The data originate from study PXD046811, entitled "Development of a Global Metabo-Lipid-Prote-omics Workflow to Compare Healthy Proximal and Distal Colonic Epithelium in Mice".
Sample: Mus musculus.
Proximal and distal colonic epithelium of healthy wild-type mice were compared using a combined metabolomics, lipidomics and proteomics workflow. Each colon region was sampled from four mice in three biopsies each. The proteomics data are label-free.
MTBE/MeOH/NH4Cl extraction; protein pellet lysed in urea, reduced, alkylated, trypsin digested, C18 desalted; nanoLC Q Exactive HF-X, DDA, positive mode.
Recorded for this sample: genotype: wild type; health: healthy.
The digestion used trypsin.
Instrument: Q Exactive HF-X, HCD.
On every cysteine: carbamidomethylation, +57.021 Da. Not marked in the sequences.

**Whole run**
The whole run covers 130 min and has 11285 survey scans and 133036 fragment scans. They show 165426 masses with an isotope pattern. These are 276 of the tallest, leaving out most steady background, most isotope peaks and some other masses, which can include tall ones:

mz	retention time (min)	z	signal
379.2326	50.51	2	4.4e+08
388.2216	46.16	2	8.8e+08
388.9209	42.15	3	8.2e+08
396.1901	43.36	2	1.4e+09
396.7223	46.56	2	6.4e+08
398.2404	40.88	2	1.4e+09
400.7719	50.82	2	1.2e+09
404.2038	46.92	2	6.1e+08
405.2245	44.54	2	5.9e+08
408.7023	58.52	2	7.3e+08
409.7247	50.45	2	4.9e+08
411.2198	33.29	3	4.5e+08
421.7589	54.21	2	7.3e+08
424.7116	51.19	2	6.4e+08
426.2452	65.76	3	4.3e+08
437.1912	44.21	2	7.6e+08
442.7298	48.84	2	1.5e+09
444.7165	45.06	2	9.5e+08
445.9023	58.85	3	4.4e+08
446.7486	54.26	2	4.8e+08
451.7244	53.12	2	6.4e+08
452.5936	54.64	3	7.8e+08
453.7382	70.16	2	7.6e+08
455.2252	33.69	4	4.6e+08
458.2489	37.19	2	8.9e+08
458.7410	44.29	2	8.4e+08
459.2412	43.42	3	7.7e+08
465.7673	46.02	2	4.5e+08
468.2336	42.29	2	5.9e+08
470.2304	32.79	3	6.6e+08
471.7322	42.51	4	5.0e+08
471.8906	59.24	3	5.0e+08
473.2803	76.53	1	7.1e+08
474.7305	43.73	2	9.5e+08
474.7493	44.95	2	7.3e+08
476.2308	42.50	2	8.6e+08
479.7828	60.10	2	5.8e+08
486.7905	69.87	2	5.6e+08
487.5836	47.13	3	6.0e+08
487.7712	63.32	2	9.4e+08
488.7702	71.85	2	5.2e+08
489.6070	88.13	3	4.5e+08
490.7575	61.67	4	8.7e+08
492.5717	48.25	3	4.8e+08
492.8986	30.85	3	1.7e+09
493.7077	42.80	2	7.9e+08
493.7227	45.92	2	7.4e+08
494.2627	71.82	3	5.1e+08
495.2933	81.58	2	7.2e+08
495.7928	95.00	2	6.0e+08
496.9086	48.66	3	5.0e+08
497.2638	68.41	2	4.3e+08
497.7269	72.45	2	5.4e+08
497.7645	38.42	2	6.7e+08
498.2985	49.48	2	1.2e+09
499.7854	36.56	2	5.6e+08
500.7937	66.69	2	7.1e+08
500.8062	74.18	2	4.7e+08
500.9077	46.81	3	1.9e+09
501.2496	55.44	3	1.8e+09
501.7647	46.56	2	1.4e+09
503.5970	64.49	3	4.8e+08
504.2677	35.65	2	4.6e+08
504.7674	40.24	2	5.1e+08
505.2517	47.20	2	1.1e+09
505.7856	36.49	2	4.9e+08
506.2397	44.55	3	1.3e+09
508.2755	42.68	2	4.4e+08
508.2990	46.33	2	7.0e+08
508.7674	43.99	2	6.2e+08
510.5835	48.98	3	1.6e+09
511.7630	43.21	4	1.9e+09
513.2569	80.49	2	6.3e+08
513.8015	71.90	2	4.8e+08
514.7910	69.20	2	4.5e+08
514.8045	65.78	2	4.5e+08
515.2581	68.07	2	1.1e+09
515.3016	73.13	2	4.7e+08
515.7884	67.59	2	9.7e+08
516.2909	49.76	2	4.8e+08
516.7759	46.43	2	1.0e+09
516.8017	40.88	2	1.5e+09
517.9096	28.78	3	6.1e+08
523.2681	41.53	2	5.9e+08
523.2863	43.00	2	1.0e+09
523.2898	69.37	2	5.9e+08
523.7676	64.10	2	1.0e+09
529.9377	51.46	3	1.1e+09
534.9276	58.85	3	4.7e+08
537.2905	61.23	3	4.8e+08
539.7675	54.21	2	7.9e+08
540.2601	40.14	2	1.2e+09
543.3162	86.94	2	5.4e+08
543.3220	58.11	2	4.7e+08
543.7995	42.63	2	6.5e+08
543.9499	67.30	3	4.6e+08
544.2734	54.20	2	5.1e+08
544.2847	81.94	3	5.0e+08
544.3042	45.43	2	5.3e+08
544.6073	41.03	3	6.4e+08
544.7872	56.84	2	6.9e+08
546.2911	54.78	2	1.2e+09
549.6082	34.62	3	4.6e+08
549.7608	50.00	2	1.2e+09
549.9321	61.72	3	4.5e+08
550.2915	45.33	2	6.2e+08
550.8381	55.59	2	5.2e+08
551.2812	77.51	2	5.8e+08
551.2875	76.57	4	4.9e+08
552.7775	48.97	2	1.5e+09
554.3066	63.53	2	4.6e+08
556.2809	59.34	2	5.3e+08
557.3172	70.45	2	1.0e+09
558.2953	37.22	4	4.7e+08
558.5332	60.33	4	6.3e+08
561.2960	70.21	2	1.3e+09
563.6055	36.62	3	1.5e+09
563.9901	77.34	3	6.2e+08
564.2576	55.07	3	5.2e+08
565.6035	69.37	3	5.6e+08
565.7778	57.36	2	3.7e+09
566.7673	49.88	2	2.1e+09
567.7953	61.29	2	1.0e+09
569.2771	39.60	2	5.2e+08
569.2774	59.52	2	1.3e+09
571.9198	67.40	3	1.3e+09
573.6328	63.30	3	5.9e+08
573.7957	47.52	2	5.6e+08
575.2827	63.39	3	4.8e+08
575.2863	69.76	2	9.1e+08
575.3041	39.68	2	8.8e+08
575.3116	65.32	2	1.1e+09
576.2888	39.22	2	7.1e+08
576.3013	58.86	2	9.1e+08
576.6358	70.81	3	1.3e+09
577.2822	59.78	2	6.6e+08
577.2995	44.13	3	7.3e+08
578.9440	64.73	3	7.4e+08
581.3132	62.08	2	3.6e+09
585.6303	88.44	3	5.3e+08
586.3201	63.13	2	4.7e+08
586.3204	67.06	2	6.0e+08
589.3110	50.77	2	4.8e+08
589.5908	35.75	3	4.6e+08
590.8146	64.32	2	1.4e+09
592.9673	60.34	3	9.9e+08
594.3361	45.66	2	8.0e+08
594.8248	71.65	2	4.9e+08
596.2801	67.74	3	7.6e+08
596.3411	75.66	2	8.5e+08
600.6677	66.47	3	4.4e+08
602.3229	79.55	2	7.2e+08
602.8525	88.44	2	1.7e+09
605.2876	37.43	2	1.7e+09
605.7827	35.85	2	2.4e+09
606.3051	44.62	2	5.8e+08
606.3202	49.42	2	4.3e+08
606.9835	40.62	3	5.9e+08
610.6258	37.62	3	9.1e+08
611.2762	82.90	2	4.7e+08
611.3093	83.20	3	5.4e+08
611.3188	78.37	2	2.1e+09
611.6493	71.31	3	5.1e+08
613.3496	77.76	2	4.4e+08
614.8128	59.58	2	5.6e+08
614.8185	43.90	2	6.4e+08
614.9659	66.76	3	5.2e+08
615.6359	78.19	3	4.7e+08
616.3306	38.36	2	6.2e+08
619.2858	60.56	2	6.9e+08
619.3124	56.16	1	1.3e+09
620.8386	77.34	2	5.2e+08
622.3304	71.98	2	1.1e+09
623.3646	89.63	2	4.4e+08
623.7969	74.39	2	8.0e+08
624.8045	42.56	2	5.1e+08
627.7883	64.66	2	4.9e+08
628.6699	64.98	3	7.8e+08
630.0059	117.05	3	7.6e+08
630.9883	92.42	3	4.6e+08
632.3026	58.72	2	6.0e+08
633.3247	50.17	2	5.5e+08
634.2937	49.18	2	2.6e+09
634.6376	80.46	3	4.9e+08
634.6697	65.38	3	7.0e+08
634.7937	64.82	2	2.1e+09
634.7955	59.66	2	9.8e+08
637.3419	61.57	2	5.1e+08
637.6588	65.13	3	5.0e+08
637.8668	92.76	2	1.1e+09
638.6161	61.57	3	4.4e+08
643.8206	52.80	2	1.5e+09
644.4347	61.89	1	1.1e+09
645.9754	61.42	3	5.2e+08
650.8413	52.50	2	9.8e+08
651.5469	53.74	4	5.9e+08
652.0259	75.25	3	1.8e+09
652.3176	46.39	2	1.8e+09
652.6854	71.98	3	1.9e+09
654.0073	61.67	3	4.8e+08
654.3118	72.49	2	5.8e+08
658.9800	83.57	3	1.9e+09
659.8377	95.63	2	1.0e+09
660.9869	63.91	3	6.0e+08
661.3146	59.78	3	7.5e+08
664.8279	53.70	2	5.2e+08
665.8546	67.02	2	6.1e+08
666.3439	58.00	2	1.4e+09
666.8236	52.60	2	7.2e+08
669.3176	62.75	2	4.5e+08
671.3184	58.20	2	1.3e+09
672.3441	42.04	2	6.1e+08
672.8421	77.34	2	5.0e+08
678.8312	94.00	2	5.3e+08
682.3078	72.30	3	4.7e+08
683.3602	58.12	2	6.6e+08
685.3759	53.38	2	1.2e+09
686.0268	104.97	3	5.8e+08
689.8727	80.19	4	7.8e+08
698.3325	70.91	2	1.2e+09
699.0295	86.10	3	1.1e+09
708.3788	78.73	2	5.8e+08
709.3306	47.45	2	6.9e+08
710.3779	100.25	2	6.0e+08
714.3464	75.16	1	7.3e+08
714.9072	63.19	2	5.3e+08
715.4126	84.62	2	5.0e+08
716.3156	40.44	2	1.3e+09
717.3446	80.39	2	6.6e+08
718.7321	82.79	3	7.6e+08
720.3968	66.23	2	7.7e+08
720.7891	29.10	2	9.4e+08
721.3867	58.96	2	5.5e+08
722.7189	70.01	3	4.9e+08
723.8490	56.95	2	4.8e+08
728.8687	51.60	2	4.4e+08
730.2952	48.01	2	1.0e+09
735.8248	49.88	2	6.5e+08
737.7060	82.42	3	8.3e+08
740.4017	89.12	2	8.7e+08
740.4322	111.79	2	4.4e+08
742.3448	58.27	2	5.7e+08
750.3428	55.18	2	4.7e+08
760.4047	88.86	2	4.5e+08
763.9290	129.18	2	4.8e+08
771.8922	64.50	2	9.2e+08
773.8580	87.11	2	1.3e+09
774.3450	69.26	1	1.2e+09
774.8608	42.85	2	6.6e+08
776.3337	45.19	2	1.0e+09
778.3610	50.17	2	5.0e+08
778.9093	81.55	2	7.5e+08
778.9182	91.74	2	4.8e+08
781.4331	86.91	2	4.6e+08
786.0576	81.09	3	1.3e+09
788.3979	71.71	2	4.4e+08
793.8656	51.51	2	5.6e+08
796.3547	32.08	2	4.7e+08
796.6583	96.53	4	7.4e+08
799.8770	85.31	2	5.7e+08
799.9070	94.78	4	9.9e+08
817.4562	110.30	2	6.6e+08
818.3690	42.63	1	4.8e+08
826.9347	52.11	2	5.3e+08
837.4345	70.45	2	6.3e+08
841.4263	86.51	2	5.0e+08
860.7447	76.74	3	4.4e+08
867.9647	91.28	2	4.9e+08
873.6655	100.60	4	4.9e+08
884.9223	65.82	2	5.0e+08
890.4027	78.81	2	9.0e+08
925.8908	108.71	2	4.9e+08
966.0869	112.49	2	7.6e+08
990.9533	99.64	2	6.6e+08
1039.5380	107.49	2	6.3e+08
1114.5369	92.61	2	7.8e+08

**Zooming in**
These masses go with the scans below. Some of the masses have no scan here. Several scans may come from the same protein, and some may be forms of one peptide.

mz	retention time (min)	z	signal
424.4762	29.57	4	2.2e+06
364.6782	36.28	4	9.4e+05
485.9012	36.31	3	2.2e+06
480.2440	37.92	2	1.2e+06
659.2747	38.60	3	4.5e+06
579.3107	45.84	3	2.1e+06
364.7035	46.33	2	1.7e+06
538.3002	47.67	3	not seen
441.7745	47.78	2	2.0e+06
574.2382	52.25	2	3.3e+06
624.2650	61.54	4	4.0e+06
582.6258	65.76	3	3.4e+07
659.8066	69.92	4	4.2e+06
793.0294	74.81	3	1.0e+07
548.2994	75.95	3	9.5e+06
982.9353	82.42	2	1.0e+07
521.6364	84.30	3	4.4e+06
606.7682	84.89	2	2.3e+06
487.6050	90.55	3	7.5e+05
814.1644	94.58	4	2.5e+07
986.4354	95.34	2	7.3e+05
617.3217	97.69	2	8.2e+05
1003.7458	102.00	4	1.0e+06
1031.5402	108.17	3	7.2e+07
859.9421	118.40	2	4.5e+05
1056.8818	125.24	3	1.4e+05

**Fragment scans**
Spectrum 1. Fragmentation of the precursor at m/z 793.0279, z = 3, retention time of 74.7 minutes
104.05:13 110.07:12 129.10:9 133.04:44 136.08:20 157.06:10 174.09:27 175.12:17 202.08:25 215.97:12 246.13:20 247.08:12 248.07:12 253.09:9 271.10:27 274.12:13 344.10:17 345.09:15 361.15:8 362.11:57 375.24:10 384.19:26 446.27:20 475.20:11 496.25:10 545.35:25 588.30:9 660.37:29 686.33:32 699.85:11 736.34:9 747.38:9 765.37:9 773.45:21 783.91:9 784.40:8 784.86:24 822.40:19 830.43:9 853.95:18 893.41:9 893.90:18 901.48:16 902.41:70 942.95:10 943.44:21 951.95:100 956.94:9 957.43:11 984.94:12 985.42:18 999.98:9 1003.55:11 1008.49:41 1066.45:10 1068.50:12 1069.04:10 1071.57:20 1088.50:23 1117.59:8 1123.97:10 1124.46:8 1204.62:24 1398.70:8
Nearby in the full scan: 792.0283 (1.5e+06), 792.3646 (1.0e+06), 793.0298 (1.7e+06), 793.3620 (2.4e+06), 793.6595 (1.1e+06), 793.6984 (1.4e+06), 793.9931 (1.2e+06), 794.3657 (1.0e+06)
Assignment: NSCIVCNMGHSNTEIDVASLR
P(correct): 99%
Fragment matches: y1 175.12; y3 375.24; y4 446.27; y6 660.37; y7 773.45; y9 1003.55; y10 1117.59; y11 1204.62; y13 1398.70; y13²⁺ 699.85; y14²⁺ 765.37; y15²⁺ 822.40; y16²⁺ 902.41; y17²⁺ 951.95; y18²⁺ 1008.49; y19²⁺ 1088.50; b2 202.08; b3 362.11; b4 475.20; y16-H2O²⁺ 893.41; y16-NH3²⁺ 893.90; y17-H2O²⁺ 942.95; y17-NH3²⁺ 943.44; y18-NH3²⁺ 999.98; b3-H2O 344.10; b3-NH3 345.09; a2 174.09; CI-CO internal 246.13; SC internal 248.07; CI internal 274.12; SCI internal 361.15; imm(M) 104.05; imm(H) 110.07; imm(C(cam)) 133.04

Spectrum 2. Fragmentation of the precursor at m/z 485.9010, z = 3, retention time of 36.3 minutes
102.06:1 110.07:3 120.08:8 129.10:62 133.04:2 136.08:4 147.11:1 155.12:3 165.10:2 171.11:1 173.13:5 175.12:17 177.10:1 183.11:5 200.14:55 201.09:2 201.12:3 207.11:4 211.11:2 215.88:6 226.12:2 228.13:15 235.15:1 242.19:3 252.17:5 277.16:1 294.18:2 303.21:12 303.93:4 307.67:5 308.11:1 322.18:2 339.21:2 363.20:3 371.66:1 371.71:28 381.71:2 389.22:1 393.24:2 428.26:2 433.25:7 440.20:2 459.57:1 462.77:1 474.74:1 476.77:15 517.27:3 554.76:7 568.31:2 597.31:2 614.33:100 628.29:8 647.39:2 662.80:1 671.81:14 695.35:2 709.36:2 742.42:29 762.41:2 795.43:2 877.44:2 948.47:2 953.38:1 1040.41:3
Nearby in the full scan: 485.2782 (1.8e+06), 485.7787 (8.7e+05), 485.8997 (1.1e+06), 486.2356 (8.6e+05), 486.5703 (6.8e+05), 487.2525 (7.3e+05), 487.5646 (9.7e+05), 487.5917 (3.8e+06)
Assignment: ISFCADDKTDKR
P(correct): 99%
Fragment matches: y1 175.12; y2 303.21; y5 647.39; y6 762.41; y6²⁺ 381.71; y7 877.44; y8 948.47; y8²⁺ 474.74; y9²⁺ 554.76; y10²⁺ 628.29; y11²⁺ 671.81; b2 201.12; y11-H2O²⁺ 662.80; b2-H2O 183.11; a2 173.13; imm(F) 120.08; imm(C(cam)) 133.04

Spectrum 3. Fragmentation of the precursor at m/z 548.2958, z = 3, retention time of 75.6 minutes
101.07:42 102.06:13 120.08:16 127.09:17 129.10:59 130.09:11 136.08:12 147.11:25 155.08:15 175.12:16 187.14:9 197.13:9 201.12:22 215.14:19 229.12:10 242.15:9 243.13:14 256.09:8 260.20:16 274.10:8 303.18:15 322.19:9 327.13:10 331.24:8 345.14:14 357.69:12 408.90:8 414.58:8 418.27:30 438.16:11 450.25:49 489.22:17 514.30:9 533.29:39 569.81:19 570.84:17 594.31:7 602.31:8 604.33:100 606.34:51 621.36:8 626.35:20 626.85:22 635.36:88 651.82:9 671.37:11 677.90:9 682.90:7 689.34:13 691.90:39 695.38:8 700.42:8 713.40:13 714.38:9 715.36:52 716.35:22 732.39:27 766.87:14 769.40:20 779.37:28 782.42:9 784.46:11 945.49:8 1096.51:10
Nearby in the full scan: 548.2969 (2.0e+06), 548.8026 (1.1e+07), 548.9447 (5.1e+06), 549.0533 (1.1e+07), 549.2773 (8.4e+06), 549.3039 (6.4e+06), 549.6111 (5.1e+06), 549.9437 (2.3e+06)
Assignment: QRLDISIQSLGPCR
P(correct): 99%
Fragment matches: y1 175.12; y4 489.22; y5 602.31; y6 689.34; b5 626.35; b6 713.40; b11²⁺ 606.34; b6-H2O 695.38; a1 101.07

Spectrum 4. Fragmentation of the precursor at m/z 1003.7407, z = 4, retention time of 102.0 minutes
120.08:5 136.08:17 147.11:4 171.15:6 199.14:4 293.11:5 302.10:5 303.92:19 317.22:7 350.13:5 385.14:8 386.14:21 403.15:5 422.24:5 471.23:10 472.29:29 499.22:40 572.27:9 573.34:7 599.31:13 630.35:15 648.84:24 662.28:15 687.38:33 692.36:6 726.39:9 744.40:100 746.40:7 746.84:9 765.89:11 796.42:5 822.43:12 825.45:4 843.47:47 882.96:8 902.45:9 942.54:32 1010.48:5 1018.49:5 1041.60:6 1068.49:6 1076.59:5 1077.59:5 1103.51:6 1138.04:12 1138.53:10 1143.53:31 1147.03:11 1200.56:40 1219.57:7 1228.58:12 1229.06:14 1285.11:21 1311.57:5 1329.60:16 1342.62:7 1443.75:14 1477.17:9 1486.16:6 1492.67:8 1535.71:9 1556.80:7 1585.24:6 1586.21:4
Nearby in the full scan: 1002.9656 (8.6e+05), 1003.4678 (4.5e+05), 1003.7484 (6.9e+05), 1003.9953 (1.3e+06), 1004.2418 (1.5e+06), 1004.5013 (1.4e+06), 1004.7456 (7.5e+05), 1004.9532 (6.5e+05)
Assignment: RLGKPEDCAGIVSFLCSEDASYIN(deam)GETVVVGGGTPSRL
P(correct): 98%
Fragment matches: y4 472.29; y5 573.34; y6 630.35; y7 687.38; y8 744.40; y9 843.47; y9²⁺ 422.24; y10 942.54; y11 1041.60; y15 1443.75; b7 796.42; b11²⁺ 599.31; b12²⁺ 648.84; b13²⁺ 692.36; b14²⁺ 765.89; b15²⁺ 822.43; b16²⁺ 902.45; b18²⁺ 1010.48; b20²⁺ 1103.51; b21²⁺ 1147.03; b22²⁺ 1228.58; b23²⁺ 1285.11; b24²⁺ 1342.62; b27²⁺ 1486.16; b28²⁺ 1535.71; b29²⁺ 1585.24; y8-H2O 726.39; y9-H2O 825.45; b21-H2O²⁺ 1138.04; b21-NH3²⁺ 1138.53; b22-H2O²⁺ 1219.57; b27-H2O²⁺ 1477.17; VV-CO internal 171.15; VV internal 199.14; N(deam)GE internal 302.10; imm(F) 120.08; imm(Y) 136.08

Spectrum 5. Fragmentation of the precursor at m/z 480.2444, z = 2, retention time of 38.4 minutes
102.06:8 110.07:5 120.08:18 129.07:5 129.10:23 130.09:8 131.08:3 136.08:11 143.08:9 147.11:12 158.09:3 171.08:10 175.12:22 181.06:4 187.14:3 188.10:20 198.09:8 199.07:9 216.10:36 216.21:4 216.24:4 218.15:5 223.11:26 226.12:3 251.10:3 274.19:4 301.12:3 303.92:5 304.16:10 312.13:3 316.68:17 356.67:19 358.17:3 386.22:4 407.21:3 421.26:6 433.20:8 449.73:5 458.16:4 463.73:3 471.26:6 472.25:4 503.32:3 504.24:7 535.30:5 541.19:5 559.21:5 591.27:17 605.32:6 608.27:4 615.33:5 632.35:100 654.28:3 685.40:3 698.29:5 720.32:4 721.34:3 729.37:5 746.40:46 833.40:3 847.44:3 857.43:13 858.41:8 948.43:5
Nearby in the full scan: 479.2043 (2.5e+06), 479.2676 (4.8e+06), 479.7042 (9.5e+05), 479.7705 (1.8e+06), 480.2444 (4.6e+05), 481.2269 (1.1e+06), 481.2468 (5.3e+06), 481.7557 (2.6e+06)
Assignment: TLPGSAEER
P(correct): 90%
Fragment matches: y1 175.12; y2 304.16; y3 433.20; y4 504.24; y5 591.27; y1-NH3 158.09; a2 187.14; imm(E) 102.06

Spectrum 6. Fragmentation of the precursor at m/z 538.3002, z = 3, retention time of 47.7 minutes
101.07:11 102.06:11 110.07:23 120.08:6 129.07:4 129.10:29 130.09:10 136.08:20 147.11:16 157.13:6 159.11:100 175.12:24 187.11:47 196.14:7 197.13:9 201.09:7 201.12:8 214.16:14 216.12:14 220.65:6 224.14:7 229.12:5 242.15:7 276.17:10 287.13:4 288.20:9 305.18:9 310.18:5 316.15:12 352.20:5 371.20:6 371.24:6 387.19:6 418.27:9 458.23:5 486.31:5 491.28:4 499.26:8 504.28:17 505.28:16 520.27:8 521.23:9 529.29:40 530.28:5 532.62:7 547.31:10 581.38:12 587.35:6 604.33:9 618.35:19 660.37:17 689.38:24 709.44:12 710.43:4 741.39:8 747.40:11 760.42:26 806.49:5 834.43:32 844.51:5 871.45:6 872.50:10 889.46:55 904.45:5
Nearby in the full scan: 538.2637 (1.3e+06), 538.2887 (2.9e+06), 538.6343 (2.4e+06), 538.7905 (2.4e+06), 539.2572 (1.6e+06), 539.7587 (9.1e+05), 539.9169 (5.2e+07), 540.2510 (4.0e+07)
Assignment: RLTPLQYHVTQEK
P(correct): 99%
Fragment matches: y1 147.11; y5 604.33; y6 741.39; y6²⁺ 371.20; y7 904.45; b3 371.24; b5 581.38; b6 709.44; b7 872.50; y1-H2O 129.10; y1-NH3 130.09; y3-NH3 387.19; b11-H2O²⁺ 660.37; a7 844.51; parent-NH3³⁺ 532.62; imm(Q) 101.07; imm(E) 102.06; imm(H) 110.07; imm(Y) 136.08
Likely co-fragmented peptide: SVEAAAELSAK (2+, m/z 538.29): b2 187.11; y3 305.18; b3 316.15; y4 418.27; b5 458.23; y5 547.31; y6 618.35; y7 689.38; y8 760.42; y9 889.46

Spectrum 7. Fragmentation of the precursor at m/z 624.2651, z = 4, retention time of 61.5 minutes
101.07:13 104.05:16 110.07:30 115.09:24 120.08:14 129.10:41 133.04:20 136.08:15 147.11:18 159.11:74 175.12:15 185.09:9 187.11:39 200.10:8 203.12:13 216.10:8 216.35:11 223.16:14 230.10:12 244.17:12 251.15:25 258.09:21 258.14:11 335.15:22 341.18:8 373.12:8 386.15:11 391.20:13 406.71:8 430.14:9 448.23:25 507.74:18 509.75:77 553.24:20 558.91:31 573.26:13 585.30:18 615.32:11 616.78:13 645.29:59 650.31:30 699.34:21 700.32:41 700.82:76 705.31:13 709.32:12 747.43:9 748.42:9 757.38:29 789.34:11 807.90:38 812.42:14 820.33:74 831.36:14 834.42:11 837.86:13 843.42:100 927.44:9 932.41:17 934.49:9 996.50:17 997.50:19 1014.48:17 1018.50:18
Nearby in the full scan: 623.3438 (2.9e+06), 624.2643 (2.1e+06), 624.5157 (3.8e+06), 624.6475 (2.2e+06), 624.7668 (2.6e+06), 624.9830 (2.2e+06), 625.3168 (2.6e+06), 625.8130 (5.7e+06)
Assignment: KFDGPCDPCQGSMSDLNHICR
P(correct): 99%
Fragment matches: y1 175.12; y2 335.15; y3 448.23; y4 585.30; y5 699.34; y6 812.42; y6²⁺ 406.71; y7 927.44; y8 1014.48; y8²⁺ 507.74; y9²⁺ 573.26; y10²⁺ 616.78; y11²⁺ 645.29; y12²⁺ 709.32; y13²⁺ 789.34; y14²⁺ 837.86; y14³⁺ 558.91; b3 391.20; b6 705.31; b7 820.33; y12-H2O²⁺ 700.32; b4-NH3²⁺ 216.10; PCD internal 373.12; PCQ internal 386.15; DGPC internal 430.14; imm(Q) 101.07; imm(M) 104.05; imm(H) 110.07; imm(F) 120.08; imm(C(cam)) 133.04

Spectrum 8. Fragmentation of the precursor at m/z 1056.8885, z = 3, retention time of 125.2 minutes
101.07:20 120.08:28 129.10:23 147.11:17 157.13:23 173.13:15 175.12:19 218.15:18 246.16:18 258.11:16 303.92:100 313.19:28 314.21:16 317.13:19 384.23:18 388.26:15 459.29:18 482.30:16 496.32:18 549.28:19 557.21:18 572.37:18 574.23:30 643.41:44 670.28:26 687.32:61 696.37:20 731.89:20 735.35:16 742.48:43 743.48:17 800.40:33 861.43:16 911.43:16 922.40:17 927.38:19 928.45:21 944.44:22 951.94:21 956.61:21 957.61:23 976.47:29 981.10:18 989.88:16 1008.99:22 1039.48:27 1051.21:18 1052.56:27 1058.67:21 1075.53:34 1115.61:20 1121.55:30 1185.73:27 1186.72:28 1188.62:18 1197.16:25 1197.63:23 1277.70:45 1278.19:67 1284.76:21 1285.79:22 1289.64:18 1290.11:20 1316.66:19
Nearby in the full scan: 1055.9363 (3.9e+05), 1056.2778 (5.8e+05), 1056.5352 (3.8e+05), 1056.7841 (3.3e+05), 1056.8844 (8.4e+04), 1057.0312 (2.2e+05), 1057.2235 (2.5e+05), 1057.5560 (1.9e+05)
Assignment: MANQFALYKPVTDLFLQLVDSGKVDEAR
P(correct): 90%
Fragment matches: y1 175.12; y2 246.16; y9 976.47; y10 1075.53; y11 1188.62; y20²⁺ 1115.61; b3 317.13; parent-NH3³⁺ 1051.21; imm(Q) 101.07; imm(F) 120.08

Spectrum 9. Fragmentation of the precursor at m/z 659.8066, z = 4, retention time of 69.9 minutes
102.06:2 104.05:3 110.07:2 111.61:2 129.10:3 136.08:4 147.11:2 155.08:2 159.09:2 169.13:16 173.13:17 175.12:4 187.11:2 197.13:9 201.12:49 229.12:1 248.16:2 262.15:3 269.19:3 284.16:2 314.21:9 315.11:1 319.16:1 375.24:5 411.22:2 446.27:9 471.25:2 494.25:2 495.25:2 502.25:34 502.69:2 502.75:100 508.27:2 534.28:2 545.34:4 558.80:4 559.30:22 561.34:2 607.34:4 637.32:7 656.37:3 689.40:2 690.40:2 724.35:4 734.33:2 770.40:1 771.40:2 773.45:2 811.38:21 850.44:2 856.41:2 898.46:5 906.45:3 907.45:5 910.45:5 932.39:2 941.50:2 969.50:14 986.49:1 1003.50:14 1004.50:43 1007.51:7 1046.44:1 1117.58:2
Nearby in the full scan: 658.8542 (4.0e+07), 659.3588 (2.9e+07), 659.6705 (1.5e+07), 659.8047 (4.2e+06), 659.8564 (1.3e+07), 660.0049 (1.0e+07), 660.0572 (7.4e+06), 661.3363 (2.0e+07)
Compared with scan 1, the neutral mass is about 259.14 Da heavier. Recurring here: scan 1's y1, y3, y4, y7 and y10. Shifted by that mass: that scan's b4 to 734.33 (b6 here).
Assignment: MKNSCIVCNMGHSNTEIDVASLR
P(correct): 90%
Fragment matches: y1 175.12; y3 375.24; y4 446.27; y5 545.34; y7 773.45; y10 1117.58; y10²⁺ 559.30; b6 734.33; b16²⁺ 932.39; b18²⁺ 1046.44; imm(E) 102.06; imm(M) 104.05; imm(H) 110.07
Likely co-fragmented peptide: LWAHVYAGAPVSSPEYTK (3+, m/z 659.34): y1 147.11; y2 248.16; b4 508.27; b5 607.34; y5 637.32; y6 724.35; b6 770.40; y7 811.38; b8 898.46; y8 910.45; b9 969.50; y9 1007.51

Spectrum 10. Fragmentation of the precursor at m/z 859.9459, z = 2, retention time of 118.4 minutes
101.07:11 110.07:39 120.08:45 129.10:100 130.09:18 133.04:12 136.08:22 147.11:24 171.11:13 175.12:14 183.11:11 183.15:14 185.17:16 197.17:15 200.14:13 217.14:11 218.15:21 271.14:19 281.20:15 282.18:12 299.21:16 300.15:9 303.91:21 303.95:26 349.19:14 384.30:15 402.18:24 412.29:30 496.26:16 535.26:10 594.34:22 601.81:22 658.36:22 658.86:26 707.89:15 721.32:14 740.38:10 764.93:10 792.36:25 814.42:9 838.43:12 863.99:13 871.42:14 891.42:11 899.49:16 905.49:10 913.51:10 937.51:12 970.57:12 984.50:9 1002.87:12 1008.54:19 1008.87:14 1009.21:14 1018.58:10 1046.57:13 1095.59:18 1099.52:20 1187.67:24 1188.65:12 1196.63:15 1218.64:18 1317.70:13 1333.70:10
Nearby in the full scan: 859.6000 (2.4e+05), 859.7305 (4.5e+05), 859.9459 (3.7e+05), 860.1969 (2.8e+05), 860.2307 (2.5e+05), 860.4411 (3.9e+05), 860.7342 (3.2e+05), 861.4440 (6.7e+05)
Assignment: (carb)-LNMVEACLLDKLEK
P(correct): 35%
Competing matches: anything else (65%)
Fragment matches: y1 147.11; y10 1218.64; y11 1317.70; b2 271.14; b3 402.18; y1-NH3 130.09; a1 129.10; imm(C(cam)) 133.04

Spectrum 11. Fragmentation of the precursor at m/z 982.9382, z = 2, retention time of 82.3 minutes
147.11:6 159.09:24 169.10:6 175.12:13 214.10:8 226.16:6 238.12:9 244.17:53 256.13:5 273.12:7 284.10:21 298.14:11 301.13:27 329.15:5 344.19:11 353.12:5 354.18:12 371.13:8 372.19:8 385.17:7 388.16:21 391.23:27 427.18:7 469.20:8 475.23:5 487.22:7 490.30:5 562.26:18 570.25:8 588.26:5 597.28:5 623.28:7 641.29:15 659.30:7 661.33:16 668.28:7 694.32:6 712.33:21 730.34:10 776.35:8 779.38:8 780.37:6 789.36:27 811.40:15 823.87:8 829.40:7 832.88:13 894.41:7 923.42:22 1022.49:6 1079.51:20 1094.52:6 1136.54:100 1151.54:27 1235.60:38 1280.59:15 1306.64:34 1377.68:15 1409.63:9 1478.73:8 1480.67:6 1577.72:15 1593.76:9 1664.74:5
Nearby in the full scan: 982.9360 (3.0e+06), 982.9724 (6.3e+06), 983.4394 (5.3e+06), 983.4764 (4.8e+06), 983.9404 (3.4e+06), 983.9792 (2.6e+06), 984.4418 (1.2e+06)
Assignment: WNSPAEEGLSDCEVFPK
P(correct): 99%
Fragment matches: y1 147.11; y2 244.17; y3 391.23; y4 490.30; y6 779.38; y7 894.41; y9 1094.52; y10 1151.54; y11 1280.59; y12 1409.63; y13 1480.67; y14 1577.72; y14²⁺ 789.36; y15 1664.74; y15²⁺ 832.88; b2 301.13; b3 388.16; y2-H2O 226.16; y15-H2O²⁺ 823.87; b2-NH3 284.10; b3-NH3 371.13; SPA-H2O internal 238.12; SPA internal 256.13; PAE internal 298.14; SPAE internal 385.17; PAEE internal 427.18; imm(W) 159.09
Likely co-fragmented peptide: GTGGVDTAAVGGVFDVSNADR (2+, m/z 982.97): y1 175.12; b4 273.12; b5 372.19; y4 475.23; b6 487.22; y5 562.26; b7 588.26; b8 659.30; y6 661.33; b9 730.34; y7 776.35; b10 829.40; y8 923.42; y9 1022.49; y10 1079.51; y11 1136.54; y12 1235.60; y13 1306.64; y14 1377.68; y15 1478.73; y16 1593.76

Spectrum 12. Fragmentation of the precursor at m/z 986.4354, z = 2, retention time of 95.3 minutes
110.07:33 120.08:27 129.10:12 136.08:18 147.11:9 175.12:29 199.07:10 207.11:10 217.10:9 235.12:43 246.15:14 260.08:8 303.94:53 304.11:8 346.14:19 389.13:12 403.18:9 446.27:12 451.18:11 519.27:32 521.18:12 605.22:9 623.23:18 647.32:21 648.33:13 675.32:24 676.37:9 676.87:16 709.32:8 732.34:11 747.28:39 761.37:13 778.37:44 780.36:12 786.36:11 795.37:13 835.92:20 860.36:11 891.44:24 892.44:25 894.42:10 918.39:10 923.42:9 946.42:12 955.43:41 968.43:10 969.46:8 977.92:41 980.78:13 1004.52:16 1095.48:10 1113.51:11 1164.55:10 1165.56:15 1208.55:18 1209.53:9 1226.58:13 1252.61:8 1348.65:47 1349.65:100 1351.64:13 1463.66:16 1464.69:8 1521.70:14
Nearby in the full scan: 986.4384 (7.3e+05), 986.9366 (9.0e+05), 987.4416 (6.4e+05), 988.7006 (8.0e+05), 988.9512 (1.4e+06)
Assignment: no peptide assigned

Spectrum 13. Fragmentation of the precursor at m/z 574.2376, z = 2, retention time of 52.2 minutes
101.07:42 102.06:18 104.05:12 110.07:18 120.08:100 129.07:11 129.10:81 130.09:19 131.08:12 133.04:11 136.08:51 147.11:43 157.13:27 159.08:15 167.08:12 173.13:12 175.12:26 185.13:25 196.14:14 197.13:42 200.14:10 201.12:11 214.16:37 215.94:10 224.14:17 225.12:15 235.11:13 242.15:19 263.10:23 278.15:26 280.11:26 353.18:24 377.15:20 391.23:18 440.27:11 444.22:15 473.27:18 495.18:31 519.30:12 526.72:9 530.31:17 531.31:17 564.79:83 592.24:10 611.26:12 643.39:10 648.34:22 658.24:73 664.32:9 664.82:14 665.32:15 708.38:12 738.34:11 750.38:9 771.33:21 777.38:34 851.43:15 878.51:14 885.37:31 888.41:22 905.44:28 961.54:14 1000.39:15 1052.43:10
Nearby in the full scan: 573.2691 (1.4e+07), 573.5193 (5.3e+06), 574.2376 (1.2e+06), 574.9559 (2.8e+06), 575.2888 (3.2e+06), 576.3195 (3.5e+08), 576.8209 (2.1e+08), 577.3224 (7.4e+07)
Assignment: FDNLYCCR
P(correct): 99%
Fragment matches: y1 175.12; y3 495.18; y4 658.24; y5 771.33; y6 885.37; y7 1000.39; b2 263.10; b3 377.15; a2 235.11; imm(F) 120.08; imm(C(cam)) 133.04; imm(Y) 136.08

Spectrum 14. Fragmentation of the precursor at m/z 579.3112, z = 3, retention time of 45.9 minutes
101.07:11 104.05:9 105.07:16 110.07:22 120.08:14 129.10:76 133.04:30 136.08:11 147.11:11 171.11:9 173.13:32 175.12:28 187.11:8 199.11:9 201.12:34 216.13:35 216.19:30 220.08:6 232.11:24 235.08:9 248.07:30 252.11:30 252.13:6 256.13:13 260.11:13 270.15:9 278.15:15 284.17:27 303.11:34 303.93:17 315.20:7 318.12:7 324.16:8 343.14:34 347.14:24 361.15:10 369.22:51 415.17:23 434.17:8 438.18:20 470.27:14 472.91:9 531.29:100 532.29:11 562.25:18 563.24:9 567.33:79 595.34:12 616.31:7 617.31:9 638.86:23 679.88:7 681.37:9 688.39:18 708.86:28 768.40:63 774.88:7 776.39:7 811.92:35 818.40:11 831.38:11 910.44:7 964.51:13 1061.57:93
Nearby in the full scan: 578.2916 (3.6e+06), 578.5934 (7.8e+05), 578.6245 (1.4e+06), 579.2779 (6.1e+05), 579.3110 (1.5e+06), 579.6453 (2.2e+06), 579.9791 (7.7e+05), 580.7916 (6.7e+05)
Assignment: ISCVSKPPVSNPTPPR
P(correct): 99%
Fragment matches: y1 175.12; y3 369.22; y4 470.27; y5 567.33; y5²⁺ 284.17; y6 681.37; y7 768.40; y9 964.51; y10 1061.57; y10²⁺ 531.29; y11²⁺ 595.34; y12²⁺ 638.86; y13²⁺ 688.39; y15²⁺ 811.92; b2 201.12; b3 361.15; y13-NH3²⁺ 679.88; b3-H2O 343.14; a2 173.13; PT-CO internal 171.11; VS internal 187.11; PT internal 199.11; SK internal 216.13; SC-CO internal 220.08; CV-CO internal 232.11; SC internal 248.07; CV internal 260.11; VSK internal 315.20; SCV internal 347.14; imm(C(cam)) 133.04

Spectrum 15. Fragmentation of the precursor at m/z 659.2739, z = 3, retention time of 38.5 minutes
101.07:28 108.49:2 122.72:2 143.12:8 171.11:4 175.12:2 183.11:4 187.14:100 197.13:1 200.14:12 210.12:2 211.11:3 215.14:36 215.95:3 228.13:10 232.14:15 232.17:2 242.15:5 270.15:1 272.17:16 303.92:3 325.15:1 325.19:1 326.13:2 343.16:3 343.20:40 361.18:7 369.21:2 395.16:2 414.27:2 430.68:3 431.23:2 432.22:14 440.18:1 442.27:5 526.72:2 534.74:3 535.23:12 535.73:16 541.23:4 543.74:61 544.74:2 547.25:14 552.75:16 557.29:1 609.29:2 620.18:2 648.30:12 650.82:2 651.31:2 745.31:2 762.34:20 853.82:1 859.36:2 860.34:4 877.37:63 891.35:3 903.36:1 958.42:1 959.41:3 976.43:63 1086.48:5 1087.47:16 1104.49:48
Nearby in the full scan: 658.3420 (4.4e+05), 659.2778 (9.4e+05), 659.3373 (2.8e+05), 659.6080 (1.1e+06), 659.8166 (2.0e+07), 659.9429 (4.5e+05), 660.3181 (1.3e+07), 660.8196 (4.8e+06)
Assignment: GIVTDGHSGCTPCSCDPR
P(correct): 90%
Fragment matches: y1 175.12; y2 272.17; y7 891.35; y15²⁺ 853.82; y16²⁺ 903.36; b2 171.11; a2 143.12
Likely co-fragmented peptide: TIQVDNTDAEGR (2+, m/z 659.81): b2 215.14; y2 232.14; b3 343.20; y3 361.18; y4 432.22; b4 442.27; y5 547.25; b5 557.29; y6 648.30; y7 762.34; y8 877.37; y9 976.43; y10 1104.49

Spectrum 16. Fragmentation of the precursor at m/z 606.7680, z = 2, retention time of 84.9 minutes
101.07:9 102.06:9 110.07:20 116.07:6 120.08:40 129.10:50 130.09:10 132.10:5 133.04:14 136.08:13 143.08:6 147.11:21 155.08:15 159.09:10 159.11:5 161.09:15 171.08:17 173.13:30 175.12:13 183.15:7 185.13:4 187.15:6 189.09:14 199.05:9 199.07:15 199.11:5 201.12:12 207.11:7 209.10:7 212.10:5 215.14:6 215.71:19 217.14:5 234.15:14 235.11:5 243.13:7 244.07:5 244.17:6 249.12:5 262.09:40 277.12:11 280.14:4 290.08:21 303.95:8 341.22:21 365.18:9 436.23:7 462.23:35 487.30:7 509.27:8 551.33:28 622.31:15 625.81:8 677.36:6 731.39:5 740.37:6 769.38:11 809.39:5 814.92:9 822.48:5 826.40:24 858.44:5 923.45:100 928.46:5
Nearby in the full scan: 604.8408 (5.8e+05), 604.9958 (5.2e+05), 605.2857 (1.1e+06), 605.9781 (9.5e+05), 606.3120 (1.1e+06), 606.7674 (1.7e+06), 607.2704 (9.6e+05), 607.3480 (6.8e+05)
Assignment: CEPGFWNFR
P(correct): 99%
Fragment matches: y1 175.12; y3 436.23; y4 622.31; y5 769.38; y6 826.40; y7 923.45; y7²⁺ 462.23; b2 290.08; a1 133.04; a2 262.09; imm(E) 102.06; imm(F) 120.08; imm(W) 159.09

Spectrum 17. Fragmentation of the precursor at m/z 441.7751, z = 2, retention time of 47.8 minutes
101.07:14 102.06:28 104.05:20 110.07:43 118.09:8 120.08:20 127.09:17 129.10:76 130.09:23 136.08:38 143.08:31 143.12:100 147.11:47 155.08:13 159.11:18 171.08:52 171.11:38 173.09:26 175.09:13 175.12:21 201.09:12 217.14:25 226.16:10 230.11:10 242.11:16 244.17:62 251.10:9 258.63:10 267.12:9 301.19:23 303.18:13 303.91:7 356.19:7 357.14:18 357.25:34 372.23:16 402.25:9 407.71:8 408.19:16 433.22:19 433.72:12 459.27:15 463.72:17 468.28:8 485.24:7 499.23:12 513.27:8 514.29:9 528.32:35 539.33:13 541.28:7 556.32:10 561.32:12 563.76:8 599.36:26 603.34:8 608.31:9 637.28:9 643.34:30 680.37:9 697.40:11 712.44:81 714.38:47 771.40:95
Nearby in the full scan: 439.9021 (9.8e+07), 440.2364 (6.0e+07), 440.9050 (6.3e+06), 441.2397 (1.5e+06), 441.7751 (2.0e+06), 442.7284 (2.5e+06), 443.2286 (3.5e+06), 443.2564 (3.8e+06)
Assignment: AVLNQPLK
P(correct): 95%
Fragment matches: y1 147.11; y3 357.25; y5 599.36; y6 712.44; b2 171.11; y1-H2O 129.10; y1-NH3 130.09; y4-NH3 468.28; a2 143.12; imm(Q) 101.07

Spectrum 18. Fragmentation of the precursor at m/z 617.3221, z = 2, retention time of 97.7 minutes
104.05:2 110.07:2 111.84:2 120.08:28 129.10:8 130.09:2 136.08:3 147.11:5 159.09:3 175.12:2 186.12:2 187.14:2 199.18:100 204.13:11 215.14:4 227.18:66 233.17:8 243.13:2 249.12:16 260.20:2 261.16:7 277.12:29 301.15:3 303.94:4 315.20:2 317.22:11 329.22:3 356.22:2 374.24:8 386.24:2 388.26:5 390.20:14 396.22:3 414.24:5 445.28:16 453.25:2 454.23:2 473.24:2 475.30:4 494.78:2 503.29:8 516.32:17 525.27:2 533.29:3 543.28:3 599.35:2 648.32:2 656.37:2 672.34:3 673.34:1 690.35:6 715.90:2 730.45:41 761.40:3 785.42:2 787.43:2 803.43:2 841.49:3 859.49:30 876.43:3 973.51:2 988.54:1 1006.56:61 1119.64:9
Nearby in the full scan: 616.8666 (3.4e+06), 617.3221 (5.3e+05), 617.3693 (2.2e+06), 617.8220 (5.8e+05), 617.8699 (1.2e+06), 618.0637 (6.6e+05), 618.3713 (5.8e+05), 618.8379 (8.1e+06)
Assignment: LLMDLDINMR
P(correct): 99%
Fragment matches: y1 175.12; y4 533.29; y5 648.32; y6 761.40; y7 876.43; b2 227.18; b4 473.24; a2 199.18; imm(M) 104.05
Likely co-fragmented peptide: ILFEITAGALGK (2+, m/z 616.87): y1 147.11; y2 204.13; y3 317.22; b3 374.24; y4 388.26; y5 445.28; b4 503.29; y6 516.32; y8 730.45; y9 859.49; y10 1006.56; y11 1119.64

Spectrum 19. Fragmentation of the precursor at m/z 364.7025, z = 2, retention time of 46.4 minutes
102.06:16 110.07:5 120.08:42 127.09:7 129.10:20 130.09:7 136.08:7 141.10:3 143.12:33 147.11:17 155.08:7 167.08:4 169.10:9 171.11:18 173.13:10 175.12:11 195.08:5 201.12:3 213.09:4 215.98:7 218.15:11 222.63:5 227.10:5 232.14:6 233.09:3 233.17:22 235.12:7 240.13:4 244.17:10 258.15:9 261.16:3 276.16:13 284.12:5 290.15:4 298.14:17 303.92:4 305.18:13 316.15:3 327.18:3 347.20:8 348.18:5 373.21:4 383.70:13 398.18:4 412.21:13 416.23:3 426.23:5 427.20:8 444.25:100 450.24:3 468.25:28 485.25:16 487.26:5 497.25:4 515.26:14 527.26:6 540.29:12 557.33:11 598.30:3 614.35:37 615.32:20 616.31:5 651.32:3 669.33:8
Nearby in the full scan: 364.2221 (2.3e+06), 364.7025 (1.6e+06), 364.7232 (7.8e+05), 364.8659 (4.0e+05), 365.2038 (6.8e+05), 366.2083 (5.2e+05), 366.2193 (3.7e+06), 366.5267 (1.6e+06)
Assignment: no reliable match

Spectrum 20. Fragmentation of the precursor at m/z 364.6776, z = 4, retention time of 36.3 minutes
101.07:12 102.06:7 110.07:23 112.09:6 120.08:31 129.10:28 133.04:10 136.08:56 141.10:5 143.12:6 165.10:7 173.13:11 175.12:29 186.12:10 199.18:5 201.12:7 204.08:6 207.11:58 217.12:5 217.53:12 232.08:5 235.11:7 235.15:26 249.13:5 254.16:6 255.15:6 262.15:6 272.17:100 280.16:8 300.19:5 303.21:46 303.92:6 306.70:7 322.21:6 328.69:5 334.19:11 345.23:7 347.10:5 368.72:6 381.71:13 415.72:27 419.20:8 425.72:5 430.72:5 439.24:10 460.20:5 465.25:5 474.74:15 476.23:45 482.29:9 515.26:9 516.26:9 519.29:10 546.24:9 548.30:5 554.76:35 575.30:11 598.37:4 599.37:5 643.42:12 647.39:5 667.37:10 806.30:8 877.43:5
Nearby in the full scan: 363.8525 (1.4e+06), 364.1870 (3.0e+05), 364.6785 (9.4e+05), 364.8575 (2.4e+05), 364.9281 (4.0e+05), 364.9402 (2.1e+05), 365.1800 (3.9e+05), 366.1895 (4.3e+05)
Same neutral mass as scan 2, in a different charge state and at about the same time. The peaks in common include that scan's b2, y1, y2, y5, y6²⁺, y7, y8²⁺ and y9²⁺.
Assignment: ISFCADDKTDKR
P(correct): 99%
Fragment matches: y1 175.12; y2 303.21; y4 519.29; y5 647.39; y6²⁺ 381.71; y7 877.43; y8²⁺ 474.74; y9²⁺ 554.76; y10³⁺ 419.20; b2 201.12; y9-NH3²⁺ 546.24; b8-H2O²⁺ 460.20; a2 173.13; CAD internal 347.10; imm(R-NH3) 112.09; imm(F) 120.08; imm(C(cam)) 133.04

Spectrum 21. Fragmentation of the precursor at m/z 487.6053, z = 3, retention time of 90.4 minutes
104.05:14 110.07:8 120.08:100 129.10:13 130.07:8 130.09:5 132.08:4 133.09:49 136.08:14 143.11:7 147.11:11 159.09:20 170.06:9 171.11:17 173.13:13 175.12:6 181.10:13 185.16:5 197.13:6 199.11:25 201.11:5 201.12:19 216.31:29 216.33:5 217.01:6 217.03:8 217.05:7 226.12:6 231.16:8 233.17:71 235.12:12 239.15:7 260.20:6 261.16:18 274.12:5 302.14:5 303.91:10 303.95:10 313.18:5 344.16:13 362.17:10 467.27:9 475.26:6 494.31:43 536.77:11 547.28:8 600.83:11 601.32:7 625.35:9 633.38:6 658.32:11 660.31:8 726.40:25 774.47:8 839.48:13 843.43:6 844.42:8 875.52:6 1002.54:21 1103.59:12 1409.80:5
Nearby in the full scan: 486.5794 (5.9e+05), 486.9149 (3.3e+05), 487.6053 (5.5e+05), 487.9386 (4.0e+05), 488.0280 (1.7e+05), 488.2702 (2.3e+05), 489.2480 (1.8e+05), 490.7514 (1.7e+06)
Assignment: FLPTYLTMPHIK
P(correct): 99%
Fragment matches: y1 147.11; y2 260.20; y4 494.31; y5 625.35; y5²⁺ 313.18; y6 726.40; y7 839.48; y8 1002.54; y9 1103.59; y10²⁺ 600.83; b2 261.16; y1-H2O 129.10; y1-NH3 130.09; y4-NH3²⁺ 239.15; a2 233.17; PT-CO internal 171.11; PT-H2O internal 181.10; PT internal 199.11; PH internal 235.12; PTY-H2O internal 344.16; PTY internal 362.17; LPTY internal 475.26; imm(M) 104.05; imm(H) 110.07; imm(F) 120.08; imm(Y) 136.08

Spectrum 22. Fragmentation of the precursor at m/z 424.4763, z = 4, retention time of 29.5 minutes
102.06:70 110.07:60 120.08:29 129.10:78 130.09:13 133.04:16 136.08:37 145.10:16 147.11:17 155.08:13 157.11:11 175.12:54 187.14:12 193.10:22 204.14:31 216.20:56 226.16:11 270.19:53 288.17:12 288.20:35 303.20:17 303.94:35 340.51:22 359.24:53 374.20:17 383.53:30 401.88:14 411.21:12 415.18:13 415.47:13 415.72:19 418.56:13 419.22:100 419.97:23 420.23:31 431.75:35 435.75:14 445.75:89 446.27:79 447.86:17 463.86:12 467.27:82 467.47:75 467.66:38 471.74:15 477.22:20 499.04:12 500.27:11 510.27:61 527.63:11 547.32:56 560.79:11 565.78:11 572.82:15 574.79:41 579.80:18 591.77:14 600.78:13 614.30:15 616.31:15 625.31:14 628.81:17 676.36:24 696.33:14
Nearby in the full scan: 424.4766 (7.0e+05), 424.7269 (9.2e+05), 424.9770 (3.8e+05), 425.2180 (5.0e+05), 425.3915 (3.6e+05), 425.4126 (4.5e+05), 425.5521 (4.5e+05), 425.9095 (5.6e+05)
Assignment: RLPKEEHEETSAIR
P(correct): 99%
Fragment matches: y1 175.12; y2 288.20; y3 359.24; y4 446.27; y5 547.32; y6 676.36; y8²⁺ 471.74; y10²⁺ 600.78; b2 270.19; b7²⁺ 445.75; b8²⁺ 510.27; b8³⁺ 340.51; b9²⁺ 574.79; b9³⁺ 383.53; b10²⁺ 625.31; y1-H2O 157.11; y10-H2O²⁺ 591.77; b9-H2O²⁺ 565.78; b10-H2O²⁺ 616.31; parent-H2O⁴⁺ 419.97; parent-NH3⁴⁺ 420.23; PK internal 226.16; imm(E) 102.06; imm(H) 110.07

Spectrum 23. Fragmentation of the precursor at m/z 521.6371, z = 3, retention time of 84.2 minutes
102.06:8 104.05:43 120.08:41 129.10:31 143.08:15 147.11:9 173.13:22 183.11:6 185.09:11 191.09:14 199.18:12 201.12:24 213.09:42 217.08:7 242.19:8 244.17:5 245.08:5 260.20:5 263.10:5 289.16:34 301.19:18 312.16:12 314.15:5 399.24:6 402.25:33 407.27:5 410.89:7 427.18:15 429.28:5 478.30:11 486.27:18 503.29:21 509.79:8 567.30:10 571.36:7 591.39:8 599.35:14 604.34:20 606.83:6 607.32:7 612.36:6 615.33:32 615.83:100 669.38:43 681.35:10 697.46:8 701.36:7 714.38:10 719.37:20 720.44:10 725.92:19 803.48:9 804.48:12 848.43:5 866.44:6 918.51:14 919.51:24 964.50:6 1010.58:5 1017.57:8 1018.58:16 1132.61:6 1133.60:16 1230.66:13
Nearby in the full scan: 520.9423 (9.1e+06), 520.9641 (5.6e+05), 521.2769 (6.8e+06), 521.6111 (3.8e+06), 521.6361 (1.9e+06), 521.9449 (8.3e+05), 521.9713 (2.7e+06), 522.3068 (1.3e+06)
Assignment: LKVLATAFDTTLGGR
P(correct): 99%
Fragment matches: y3 289.16; y4 402.25; y5 503.29; y6 604.34; y7 719.37; y8 866.44; b2 242.19; b7 697.46; y5-NH3 486.27; y7-H2O 701.36; y8-H2O 848.43; imm(F) 120.08
Likely co-fragmented peptide: ISMPDVDLNFKGPK (3+, m/z 520.94): y1 147.11; b2 201.12; y2 244.17; y3 301.19; y4 429.28; y7 803.48; y8 918.51; y9 1017.57; y10 1132.61

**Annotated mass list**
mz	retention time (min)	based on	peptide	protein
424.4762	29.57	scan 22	RLPKEEHEETSAIR	Sec24d
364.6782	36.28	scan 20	ISFCADDKTDKR	Gulp1
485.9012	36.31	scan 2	ISFCADDKTDKR	Gulp1
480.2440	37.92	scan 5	TLPGSAEER	Fam83h
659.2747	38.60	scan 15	GIVTDGHSGCTPCSCDPR	Agrn
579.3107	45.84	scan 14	ISCVSKPPVSNPTPPR	Map2k3
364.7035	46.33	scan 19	unlabelled	-
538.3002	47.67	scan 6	RLTPLQYHVTQEK	Msrb3
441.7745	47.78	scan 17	AVLNQPLK	Sec24d
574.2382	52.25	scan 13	FDNLYCCR	Ahcyl2 (or a close relative)
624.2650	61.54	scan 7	KFDGPCDPCQGSMSDLNHICR	Agrn
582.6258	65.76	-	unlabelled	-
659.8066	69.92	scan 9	MKNSCIVCNMGHSNTEIDVASLR	Ahcyl2
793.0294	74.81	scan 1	NSCIVCNMGHSNTEIDVASLR	Ahcyl2
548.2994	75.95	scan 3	QRLDISIQSLGPCR	Agrn
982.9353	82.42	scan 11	WNSPAEEGLSDCEVFPK	Hspa4
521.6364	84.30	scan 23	LKVLATAFDTTLGGR	Hspa4
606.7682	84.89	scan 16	CEPGFWNFR	Agrn
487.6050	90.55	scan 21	FLPTYLTMPHIK	Serping1
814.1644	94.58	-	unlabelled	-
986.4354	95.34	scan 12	unlabelled	-
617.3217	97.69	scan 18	LLMDLDINMR	Map2k3
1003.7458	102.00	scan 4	RLGKPEDCAGIVSFLCSEDASYIN(deam)GETVVVGGGTPSRL	Dhrs4
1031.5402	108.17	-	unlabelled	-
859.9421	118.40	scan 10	(carb)-LNMVEACLLDKLEK (only a guess)	Ifi30, if the peptide is right
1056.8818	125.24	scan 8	MANQFALYKPVTDLFLQLVDSGKVDEAR	Lrpprc

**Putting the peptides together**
- Scans 1, 9 and 13: 3 peptides of Putative adenosylhomocysteinase 3 (Ahcyl2, Q68FL4). These scans cover residues 370-377 and 471-493 of its 613 residues. 1 of the peptides could also come from a close relative.
- Scans 3, 7, 15 and 16: 4 peptides of Agrin (Agrn, A2ASQ1). These scans cover residues 207-227, 721-747 and 852-865 of its 1950 residues.
- Scans 11 and 23: 2 peptides of Heat shock 70 kDa protein 4 (Hspa4, Q61316). These scans cover residues 220-234 and 406-422 of its 841 residues.
- Scans 14 and 18: 2 peptides of Dual specificity mitogen-activated protein kinase kinase 3 (Map2k3, O09110). These scans cover residues 27-42 and 107-116 of its 347 residues.
- Scans 17 and 22: 2 peptides of SEC24 homolog D, COPII coat complex component (Sec24d, Q6NXL1). These scans cover residues 471-484 and 796-803 of its 1032 residues.